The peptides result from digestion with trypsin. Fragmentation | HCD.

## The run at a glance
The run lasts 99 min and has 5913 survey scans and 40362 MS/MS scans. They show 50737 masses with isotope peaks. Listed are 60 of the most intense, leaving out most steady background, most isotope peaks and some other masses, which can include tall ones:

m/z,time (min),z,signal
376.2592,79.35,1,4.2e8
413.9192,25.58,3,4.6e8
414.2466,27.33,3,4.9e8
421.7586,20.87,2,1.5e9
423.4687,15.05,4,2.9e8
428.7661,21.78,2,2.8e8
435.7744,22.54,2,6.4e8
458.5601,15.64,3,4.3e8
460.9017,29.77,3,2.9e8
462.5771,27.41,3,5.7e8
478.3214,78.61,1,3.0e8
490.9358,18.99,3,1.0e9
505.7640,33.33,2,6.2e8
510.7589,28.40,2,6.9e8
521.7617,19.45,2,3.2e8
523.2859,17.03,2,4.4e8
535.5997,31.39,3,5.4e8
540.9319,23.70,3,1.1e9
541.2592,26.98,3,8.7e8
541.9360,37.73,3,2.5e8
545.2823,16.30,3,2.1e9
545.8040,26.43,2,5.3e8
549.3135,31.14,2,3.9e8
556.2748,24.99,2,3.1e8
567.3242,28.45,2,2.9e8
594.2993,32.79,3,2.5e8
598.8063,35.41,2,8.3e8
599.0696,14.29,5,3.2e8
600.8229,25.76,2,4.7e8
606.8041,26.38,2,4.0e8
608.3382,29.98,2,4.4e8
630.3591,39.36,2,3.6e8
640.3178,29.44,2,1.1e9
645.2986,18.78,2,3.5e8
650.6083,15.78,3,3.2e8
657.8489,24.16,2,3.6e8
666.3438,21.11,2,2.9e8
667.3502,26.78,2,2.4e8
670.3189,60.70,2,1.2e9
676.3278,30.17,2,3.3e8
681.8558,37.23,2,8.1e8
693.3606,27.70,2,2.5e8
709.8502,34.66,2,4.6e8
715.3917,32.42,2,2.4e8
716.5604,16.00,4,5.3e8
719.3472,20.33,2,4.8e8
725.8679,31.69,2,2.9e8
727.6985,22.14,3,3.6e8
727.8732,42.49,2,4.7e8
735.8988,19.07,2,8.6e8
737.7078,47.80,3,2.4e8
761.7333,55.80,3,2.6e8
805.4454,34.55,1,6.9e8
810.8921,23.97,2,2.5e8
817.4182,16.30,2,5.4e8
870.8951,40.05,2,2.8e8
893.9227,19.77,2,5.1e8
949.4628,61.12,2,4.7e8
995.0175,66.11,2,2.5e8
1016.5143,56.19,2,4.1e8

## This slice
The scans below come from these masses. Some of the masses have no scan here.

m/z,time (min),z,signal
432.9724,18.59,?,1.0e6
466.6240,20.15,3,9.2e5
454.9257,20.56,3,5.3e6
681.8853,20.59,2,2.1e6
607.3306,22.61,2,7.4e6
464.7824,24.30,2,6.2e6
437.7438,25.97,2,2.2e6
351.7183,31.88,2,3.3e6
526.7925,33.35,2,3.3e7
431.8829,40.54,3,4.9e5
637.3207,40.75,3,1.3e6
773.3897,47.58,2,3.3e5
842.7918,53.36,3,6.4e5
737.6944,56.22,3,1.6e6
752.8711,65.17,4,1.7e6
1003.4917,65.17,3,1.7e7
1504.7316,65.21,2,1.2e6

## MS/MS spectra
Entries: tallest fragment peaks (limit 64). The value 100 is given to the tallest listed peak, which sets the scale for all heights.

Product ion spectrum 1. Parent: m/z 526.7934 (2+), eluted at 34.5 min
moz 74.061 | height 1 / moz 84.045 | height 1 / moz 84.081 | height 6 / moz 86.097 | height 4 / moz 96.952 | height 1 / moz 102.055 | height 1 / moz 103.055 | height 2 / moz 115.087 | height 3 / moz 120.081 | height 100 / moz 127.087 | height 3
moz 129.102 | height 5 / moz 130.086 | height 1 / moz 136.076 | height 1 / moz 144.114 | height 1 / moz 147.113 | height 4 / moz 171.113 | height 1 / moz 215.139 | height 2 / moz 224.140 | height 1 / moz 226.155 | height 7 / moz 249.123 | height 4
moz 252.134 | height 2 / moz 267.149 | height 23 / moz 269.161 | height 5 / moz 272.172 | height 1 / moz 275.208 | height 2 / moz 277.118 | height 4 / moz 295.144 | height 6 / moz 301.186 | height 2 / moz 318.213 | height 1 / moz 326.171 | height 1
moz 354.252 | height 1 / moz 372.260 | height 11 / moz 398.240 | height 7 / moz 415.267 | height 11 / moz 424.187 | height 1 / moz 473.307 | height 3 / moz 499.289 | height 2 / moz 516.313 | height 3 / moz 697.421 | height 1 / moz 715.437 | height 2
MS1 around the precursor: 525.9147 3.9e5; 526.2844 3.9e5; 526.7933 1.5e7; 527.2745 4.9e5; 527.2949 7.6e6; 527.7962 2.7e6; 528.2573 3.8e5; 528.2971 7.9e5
Top hit: not identified

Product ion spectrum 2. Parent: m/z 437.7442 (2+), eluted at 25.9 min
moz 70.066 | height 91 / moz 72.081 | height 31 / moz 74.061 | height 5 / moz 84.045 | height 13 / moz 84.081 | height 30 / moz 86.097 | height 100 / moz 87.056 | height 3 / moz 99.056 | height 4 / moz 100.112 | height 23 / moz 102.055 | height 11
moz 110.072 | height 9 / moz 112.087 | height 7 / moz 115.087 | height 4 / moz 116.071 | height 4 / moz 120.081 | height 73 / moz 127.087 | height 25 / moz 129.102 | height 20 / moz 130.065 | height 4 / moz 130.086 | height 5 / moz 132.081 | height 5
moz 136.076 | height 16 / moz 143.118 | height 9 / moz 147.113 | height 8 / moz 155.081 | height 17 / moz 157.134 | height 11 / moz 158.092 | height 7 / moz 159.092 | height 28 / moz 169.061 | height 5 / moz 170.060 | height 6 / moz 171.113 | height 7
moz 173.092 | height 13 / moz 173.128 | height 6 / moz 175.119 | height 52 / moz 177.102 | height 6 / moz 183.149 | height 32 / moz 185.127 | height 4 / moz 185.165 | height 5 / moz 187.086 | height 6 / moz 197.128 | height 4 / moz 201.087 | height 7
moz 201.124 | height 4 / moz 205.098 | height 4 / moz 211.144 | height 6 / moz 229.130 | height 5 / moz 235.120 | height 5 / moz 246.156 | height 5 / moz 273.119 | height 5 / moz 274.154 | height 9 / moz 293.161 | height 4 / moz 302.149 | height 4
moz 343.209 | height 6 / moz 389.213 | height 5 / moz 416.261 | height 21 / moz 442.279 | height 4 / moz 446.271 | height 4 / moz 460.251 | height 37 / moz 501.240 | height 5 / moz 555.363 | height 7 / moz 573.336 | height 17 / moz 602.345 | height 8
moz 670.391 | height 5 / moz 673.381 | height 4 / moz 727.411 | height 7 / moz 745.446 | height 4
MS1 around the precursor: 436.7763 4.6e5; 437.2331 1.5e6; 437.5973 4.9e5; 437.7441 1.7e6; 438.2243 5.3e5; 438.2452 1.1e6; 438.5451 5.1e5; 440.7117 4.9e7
Top hit: FGPIAVDR
Estimated confidence: 0.90
Labelled peaks:
175.119: y1
389.213: y3
460.251: y4
573.336: y5
670.391: y6
727.411: y7
205.098: b2
302.149: b3
158.092: y1-NH3
273.119: y2-NH3
187.086: b2-H2O
177.102: a2
274.154: a3
127.087: GP-CO internal
143.118: AV-CO internal
155.081: GP internal
157.134: IA-CO internal
171.113: AV internal
183.149: PI-CO internal
185.127: IA internal
211.144: PI internal
70.066: P immonium
72.081: V immonium
86.097: L/I immonium
112.087: R-NH3 immonium
120.081: F immonium

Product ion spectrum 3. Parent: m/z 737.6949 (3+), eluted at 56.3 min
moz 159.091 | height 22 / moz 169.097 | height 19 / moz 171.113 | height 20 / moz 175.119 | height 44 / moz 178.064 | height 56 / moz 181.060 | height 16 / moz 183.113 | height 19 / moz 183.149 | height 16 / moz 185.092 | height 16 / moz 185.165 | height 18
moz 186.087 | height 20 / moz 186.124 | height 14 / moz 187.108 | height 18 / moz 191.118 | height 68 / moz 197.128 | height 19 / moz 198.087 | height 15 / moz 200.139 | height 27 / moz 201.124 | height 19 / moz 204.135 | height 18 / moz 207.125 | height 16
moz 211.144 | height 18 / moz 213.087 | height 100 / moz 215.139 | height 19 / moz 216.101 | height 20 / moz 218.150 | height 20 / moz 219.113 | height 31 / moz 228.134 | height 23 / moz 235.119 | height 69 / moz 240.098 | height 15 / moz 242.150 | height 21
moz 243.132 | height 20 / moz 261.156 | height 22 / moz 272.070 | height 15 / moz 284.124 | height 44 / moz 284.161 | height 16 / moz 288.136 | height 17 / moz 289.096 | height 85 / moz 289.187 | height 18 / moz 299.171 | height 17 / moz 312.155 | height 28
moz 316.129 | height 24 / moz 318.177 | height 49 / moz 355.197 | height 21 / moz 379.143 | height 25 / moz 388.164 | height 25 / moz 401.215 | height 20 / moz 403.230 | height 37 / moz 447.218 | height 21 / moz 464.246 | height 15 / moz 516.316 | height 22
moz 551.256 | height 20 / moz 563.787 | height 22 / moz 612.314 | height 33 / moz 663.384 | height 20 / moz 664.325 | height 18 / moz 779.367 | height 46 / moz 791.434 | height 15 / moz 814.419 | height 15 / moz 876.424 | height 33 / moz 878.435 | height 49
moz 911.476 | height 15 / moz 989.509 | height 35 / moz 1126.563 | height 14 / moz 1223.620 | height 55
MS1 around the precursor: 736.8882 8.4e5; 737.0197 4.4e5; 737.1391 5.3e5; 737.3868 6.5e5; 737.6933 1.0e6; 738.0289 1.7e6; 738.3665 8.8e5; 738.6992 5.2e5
Top hit: AFC[+57.0215]QVAPDVPHLANMLEGGGK
Estimated confidence: 0.99
Labelled peaks:
204.135: y2
261.156: y3
318.177: y4
447.218: y5
876.424: y9
989.509: y10
1126.563: y11
563.787: y11^2
1223.620: y12
612.314: y12^2
219.113: b2
379.143: b3
186.124: y2-H2O
187.108: y2-NH3
191.118: a2
284.124: APD internal
299.171: QVA internal
312.155: PDV internal
388.164: C[+57.0215]QV internal
664.325: PHLANM internal

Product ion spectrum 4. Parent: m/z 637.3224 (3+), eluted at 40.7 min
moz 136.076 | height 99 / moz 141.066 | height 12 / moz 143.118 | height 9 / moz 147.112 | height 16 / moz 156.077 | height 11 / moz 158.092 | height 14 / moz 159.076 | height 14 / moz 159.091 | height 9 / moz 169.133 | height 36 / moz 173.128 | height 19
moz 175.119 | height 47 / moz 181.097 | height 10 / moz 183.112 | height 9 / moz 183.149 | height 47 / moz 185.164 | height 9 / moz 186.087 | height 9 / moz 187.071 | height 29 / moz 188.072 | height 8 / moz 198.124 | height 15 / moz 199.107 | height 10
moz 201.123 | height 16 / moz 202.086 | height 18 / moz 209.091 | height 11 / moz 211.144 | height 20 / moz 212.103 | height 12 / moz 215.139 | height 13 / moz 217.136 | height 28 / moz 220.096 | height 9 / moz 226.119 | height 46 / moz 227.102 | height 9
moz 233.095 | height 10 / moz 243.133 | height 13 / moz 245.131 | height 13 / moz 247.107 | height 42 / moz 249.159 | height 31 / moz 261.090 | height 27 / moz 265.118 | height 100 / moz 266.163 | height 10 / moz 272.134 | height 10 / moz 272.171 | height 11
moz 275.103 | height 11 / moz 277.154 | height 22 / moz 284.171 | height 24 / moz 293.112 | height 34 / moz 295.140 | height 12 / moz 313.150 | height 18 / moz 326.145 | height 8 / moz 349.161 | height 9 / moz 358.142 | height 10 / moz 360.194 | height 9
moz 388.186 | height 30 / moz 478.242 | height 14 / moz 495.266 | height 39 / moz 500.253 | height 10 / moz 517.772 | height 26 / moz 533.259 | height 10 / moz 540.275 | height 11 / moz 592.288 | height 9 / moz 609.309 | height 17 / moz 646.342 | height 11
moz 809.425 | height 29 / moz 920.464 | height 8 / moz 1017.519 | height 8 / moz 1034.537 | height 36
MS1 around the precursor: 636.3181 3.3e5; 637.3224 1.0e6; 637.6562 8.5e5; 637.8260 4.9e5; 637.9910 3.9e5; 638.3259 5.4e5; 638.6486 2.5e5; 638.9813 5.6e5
Top hit: EYLMEPLPQSINPNHK
Estimated confidence: 0.90
Labelled peaks:
147.112: y1
284.171: y2
495.266: y4
609.309: y5
809.425: y7
1034.537: y9
517.772: y9^2
293.112: b2
478.242: y4-NH3
592.288: y5-NH3
920.464: y8-NH3
1017.519: y9-NH3
275.103: b2-H2O
388.186: b3-H2O
265.118: a2
295.140: PQS-H2O internal
313.150: PQS internal
326.145: NPN internal
349.161: PNH internal
358.142: MEP internal
540.275: PQSIN internal
136.076: Y immonium

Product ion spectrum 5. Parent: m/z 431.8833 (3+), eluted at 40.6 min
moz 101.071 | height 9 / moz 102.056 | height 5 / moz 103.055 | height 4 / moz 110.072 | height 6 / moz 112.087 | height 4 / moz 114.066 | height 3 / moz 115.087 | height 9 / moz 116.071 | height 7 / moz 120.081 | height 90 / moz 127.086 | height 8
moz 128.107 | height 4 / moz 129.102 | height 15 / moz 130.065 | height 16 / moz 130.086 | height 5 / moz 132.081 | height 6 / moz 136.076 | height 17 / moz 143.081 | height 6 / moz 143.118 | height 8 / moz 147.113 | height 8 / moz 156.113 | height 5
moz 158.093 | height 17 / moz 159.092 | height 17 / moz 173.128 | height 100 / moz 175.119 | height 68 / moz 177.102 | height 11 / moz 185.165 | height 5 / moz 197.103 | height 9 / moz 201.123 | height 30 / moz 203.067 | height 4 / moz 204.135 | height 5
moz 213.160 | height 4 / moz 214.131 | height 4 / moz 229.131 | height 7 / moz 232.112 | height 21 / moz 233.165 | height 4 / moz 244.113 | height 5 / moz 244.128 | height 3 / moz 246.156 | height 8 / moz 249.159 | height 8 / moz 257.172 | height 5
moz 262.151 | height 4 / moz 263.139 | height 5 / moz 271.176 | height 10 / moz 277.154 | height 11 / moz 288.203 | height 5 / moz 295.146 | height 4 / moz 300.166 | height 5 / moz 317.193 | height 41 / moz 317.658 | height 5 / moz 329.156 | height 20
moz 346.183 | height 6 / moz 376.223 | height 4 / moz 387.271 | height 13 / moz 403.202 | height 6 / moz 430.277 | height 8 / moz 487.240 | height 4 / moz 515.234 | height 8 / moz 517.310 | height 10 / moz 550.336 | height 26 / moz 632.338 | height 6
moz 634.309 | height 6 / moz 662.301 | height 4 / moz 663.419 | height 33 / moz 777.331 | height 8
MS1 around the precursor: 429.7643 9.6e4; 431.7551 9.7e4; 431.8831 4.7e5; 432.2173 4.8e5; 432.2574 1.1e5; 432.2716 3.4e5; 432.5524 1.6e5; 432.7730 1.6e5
Top hit: GRDWFDSIAAR
Estimated confidence: 0.99
Labelled peaks:
175.119: y1
246.156: y2
317.193: y3
430.277: y4
517.310: y5
632.338: y6
214.131: b2
329.156: b3
515.234: b4
662.301: b5
777.331: b6
158.093: y1-NH3
229.131: y2-NH3
300.166: y3-NH3
197.103: b2-NH3
487.240: a4
634.309: a5
115.087: AA-CO internal
143.081: AA internal
173.128: SI-CO internal
201.123: SI internal
203.067: DS internal
112.087: R-NH3 immonium
120.081: F immonium
159.092: W immonium

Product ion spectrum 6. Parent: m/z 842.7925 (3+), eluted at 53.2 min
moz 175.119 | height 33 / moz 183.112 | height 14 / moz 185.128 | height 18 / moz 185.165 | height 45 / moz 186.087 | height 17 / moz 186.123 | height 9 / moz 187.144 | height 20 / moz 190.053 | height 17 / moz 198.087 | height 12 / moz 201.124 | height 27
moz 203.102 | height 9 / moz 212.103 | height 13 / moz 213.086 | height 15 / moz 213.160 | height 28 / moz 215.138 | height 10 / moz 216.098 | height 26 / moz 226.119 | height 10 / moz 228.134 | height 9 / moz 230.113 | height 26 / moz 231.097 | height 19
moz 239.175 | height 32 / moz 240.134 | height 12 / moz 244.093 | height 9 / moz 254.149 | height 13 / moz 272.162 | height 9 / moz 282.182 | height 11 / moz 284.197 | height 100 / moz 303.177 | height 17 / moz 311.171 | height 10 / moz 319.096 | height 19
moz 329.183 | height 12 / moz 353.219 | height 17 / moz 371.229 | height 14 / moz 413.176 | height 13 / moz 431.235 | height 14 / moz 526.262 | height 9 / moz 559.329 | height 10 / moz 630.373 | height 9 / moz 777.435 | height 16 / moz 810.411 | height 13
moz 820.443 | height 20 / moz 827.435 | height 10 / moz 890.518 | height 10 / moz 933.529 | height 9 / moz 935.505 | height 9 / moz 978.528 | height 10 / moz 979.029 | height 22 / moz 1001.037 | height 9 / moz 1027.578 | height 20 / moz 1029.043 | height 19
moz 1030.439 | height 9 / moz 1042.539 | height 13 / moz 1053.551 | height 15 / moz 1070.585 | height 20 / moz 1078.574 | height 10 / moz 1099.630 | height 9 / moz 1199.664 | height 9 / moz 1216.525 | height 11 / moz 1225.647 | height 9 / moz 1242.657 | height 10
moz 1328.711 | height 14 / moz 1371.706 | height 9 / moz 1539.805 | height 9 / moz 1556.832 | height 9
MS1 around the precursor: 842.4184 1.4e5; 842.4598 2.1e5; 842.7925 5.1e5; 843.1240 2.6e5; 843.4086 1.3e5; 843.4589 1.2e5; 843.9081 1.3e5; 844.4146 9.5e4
Top hit: [+57.0215]-VTIVTGGASGIGKETAHLFAKQGAR
Estimated confidence: 0.35
Labelled peaks:
175.119: y1
303.177: y3
431.235: y4
559.329: y5
630.373: y6
777.435: y7
890.518: y8
1027.578: y9
1199.664: y11
1328.711: y12
978.528: y20^2
1029.043: y21^2
1078.574: y22^2
371.229: b3
1070.585: b12
240.134: b2-H2O
353.219: b3-H2O
186.087: GGA internal
198.087: TGG-H2O internal
216.098: TGG internal
228.134: GIG internal
329.183: ASGI internal
979.029: y20^2 isotope

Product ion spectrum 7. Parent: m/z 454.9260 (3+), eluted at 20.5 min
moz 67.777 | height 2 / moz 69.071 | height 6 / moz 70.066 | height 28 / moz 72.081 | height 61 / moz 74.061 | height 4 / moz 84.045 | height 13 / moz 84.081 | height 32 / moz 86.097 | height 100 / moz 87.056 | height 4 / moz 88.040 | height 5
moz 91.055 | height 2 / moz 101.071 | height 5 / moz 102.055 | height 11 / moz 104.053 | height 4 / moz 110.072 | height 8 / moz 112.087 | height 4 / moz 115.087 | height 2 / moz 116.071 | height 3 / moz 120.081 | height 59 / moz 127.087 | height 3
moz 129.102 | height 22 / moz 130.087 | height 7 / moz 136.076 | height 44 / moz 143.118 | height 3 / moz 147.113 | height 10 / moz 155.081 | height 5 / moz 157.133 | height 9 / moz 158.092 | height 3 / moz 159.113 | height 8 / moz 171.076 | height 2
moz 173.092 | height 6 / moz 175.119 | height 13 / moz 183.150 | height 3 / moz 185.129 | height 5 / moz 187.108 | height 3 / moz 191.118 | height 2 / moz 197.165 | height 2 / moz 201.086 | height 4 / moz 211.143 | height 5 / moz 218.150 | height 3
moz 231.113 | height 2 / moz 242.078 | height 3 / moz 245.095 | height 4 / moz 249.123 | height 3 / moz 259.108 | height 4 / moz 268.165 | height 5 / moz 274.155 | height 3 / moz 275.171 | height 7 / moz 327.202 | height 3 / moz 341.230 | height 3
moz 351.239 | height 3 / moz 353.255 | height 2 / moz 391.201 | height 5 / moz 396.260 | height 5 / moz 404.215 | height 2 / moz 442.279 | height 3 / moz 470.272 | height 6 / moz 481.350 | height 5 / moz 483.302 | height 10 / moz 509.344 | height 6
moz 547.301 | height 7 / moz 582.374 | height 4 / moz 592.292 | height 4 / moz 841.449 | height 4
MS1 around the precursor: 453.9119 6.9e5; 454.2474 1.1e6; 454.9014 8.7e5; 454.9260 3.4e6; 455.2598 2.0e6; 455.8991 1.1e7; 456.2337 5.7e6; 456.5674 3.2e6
Top hit: KGPLIVYSTEGAK
Estimated confidence: 0.99
Labelled peaks:
147.113: y1
74.061: y1^2
218.150: y2
275.171: y3
404.215: y4
592.292: y6
396.260: b4
509.344: b5
129.102: y1-H2O
130.087: y1-NH3
481.350: a5
127.087: GP-CO internal
155.081: GP internal
183.150: PL-CO internal
211.143: PL internal
268.165: GPL internal
70.066: P immonium
72.081: V immonium
84.045: E-H2O immonium
84.081: K-NH3 immonium
86.097: L/I immonium
102.055: E immonium
136.076: Y immonium

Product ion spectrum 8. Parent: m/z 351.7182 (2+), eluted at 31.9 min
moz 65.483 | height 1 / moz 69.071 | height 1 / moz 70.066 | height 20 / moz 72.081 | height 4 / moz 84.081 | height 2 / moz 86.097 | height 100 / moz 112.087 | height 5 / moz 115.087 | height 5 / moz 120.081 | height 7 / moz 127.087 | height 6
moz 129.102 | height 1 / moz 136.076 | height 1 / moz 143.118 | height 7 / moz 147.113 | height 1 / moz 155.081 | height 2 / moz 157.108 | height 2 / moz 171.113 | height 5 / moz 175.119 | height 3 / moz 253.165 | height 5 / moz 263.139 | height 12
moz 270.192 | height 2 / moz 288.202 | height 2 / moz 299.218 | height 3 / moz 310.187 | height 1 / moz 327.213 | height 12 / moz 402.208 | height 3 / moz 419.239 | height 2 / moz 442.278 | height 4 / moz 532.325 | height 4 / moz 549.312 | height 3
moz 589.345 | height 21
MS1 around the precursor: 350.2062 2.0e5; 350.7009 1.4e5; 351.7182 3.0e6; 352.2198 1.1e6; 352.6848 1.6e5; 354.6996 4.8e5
Top hit: no peptide assigned

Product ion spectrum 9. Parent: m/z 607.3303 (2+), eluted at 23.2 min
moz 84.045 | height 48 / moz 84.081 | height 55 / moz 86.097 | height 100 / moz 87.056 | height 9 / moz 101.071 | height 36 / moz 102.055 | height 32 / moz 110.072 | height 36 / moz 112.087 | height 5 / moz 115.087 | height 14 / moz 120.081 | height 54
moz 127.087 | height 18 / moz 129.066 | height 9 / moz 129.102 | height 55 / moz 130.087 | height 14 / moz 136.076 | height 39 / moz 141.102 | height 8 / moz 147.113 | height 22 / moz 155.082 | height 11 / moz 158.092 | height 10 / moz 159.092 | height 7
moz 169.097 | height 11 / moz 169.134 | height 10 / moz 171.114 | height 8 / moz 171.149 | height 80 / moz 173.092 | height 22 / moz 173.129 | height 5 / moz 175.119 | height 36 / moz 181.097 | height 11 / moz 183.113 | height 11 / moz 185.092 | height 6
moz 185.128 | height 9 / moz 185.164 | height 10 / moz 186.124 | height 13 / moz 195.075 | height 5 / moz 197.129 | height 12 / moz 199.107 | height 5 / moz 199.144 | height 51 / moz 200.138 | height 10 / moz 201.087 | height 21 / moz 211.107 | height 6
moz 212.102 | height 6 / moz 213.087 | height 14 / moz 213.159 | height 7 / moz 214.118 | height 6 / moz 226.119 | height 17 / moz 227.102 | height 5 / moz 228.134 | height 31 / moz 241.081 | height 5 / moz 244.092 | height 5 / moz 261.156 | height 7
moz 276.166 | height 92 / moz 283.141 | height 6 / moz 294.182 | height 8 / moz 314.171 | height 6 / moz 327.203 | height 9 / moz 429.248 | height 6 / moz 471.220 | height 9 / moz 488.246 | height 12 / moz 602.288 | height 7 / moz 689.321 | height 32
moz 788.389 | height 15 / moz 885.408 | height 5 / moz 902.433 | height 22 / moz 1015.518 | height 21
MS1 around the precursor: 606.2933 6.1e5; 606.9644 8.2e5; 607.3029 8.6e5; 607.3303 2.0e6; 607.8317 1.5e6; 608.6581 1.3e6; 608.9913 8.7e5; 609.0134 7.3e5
Top hit: VVLNVSNPDTR
Estimated confidence: 0.99
Labelled peaks:
175.119: y1
276.166: y2
488.246: y4
602.288: y5
689.321: y6
788.389: y7
902.433: y8
1015.518: y9
199.144: b2
158.092: y1-NH3
471.220: y4-NH3
885.408: y8-NH3
171.149: a2
327.203: VLN internal
86.097: L/I immonium
87.056: N immonium
112.087: R-NH3 immonium

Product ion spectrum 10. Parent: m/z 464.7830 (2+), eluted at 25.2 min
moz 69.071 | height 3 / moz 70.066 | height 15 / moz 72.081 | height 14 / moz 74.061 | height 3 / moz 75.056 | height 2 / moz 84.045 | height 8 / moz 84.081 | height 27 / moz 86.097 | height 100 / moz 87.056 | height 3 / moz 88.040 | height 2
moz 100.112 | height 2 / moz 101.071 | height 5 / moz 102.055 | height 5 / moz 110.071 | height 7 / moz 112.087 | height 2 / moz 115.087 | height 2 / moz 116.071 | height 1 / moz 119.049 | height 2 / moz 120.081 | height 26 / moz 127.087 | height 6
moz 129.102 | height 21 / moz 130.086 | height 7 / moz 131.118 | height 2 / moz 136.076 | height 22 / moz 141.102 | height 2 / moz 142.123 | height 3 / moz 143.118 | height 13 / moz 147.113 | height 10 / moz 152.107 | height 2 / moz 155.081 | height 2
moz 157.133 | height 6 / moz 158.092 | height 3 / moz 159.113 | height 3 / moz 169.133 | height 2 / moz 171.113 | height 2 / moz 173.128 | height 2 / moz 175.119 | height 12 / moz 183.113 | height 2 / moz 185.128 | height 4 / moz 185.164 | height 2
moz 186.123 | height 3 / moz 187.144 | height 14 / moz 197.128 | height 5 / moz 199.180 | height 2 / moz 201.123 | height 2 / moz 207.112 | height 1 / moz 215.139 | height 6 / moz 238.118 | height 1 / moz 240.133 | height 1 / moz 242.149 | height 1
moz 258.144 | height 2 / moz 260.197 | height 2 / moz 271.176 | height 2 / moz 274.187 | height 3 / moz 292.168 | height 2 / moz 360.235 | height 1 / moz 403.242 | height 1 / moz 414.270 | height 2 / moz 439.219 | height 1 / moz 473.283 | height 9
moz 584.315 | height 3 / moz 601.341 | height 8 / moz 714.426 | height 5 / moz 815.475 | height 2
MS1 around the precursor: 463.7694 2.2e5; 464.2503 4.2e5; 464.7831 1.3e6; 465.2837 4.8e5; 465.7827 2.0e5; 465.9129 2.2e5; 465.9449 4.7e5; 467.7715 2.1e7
Top hit: LTIQGAGLR
Estimated confidence: 0.99
Labelled peaks:
175.119: y1
473.283: y5
601.341: y6
714.426: y7
815.475: y8
215.139: b2
158.092: y1-NH3
271.176: y2-NH3
584.315: y6-NH3
197.128: b2-H2O
187.144: a2
242.149: AGL internal
74.061: T immonium
84.045: Q-NH3 immonium
86.097: L/I immonium
101.071: Q immonium
112.087: R-NH3 immonium

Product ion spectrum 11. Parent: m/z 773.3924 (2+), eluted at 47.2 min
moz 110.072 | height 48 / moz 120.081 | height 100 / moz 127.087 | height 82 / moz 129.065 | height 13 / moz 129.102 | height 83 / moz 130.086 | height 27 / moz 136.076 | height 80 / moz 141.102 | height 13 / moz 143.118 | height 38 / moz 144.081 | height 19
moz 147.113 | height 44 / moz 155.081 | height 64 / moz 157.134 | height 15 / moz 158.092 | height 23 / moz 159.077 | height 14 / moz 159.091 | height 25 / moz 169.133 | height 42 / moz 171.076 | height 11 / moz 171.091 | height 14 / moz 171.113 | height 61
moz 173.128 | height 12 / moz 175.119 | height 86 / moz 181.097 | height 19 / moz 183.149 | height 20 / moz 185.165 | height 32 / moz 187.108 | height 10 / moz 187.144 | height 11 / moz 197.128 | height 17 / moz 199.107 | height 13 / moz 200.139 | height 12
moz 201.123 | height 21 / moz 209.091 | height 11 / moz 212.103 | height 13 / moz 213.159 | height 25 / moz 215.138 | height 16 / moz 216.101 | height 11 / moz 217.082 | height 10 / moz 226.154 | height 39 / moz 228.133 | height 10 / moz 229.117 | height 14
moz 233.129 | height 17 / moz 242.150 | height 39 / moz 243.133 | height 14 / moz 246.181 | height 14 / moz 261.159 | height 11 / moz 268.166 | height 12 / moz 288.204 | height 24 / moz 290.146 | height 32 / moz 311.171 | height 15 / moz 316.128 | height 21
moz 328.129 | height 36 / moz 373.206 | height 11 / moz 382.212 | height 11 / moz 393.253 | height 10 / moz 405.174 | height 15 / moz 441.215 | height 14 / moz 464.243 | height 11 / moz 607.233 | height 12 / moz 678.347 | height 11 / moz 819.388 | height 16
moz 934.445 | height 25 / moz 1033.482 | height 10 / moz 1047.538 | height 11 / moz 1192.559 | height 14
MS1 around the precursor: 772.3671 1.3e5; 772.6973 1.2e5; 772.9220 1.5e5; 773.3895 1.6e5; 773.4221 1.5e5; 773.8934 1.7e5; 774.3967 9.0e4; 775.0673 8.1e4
Top hit: AVALSAVDLVSDDDR
Estimated confidence: 0.90
Labelled peaks:
175.119: y1
290.146: y2
405.174: y3
607.233: y5
819.388: y7
1033.482: y9
171.113: b2
242.150: b3
158.092: y1-NH3
143.118: a2

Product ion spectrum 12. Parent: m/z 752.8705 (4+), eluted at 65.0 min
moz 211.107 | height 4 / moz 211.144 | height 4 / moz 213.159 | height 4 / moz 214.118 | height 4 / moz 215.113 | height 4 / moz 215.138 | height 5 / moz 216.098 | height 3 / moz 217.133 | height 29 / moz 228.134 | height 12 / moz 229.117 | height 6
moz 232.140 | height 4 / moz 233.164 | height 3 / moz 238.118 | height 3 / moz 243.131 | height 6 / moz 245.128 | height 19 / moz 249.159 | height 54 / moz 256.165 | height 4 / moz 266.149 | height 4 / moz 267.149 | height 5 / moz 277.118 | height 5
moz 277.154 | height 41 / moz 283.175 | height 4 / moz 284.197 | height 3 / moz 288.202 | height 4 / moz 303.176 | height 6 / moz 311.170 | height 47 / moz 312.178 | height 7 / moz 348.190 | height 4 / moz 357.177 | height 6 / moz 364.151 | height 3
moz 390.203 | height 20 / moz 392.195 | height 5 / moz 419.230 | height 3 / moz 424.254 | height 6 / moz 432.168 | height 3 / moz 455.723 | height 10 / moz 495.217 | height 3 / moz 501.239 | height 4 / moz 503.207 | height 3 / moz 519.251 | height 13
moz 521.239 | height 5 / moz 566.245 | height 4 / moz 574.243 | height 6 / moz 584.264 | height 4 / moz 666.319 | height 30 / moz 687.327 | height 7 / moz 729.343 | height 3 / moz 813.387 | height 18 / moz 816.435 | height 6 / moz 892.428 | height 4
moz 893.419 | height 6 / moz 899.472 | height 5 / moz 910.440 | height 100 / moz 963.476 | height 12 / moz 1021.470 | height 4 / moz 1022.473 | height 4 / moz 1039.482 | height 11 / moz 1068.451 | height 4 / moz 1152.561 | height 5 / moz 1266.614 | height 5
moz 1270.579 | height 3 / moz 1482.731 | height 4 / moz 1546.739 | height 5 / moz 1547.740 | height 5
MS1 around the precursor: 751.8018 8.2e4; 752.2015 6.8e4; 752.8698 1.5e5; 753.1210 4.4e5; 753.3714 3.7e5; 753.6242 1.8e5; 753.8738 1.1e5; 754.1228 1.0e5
Top hit: LYIAAFHM[+15.9949]PPSSGSAPVNLEPFFESAGR
Estimated confidence: 0.98
Labelled peaks:
232.140: y2
303.176: y3
519.251: y5
666.319: y6
813.387: y7
910.440: y8
455.723: y8^2
1039.482: y9
1152.561: y10
1266.614: y11
277.154: b2
816.435: b7
963.476: b8
1546.739: b15
215.113: y2-NH3
501.239: y5-H2O
892.428: y8-H2O
893.419: y8-NH3
1021.470: y9-H2O
899.472: b8-CH4SO
729.343: b14-H2O^2
1482.731: b15-CH4SO
249.159: a2
214.118: VN internal
215.138: LE-CO internal
216.098: GSA internal
217.133: PF-CO internal
228.134: NL internal
243.131: LE internal
245.128: PF internal
256.165: IAA internal
277.118: FE internal
311.170: PVN internal
348.190: YIA internal
357.177: NLE internal
364.151: FES internal
392.195: PFF internal
419.230: YIAA internal
424.254: PVNL internal
432.168: FHM[+15.9949] internal
503.207: AFHM[+15.9949] internal
521.239: EPFF internal
1022.473: y9-H2O isotope
1547.740: b15 isotope

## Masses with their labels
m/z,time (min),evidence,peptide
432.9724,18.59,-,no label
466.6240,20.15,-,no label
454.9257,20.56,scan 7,KGPLIVYSTEGAK
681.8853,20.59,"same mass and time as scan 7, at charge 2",KGPLIVYSTEGAK
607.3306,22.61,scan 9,VVLNVSNPDTR
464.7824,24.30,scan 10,LTIQGAGLR
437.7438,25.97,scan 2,FGPIAVDR
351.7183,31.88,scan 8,no label
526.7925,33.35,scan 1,no label
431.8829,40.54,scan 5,GRDWFDSIAAR
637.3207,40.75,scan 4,EYLMEPLPQSINPNHK
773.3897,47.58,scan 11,AVALSAVDLVSDDDR
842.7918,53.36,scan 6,[+57.0215]-VTIVTGGASGIGKETAHLFAKQGAR (only a guess)
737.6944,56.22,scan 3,AFC[+57.0215]QVAPDVPHLANMLEGGGK
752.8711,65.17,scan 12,LYIAAFHM[+15.9949]PPSSGSAPVNLEPFFESAGR
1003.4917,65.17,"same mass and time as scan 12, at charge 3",LYIAAFHM[+15.9949]PPSSGSAPVNLEPFFESAGR
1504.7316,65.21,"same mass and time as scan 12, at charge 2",LYIAAFHM[+15.9949]PPSSGSAPVNLEPFFESAGR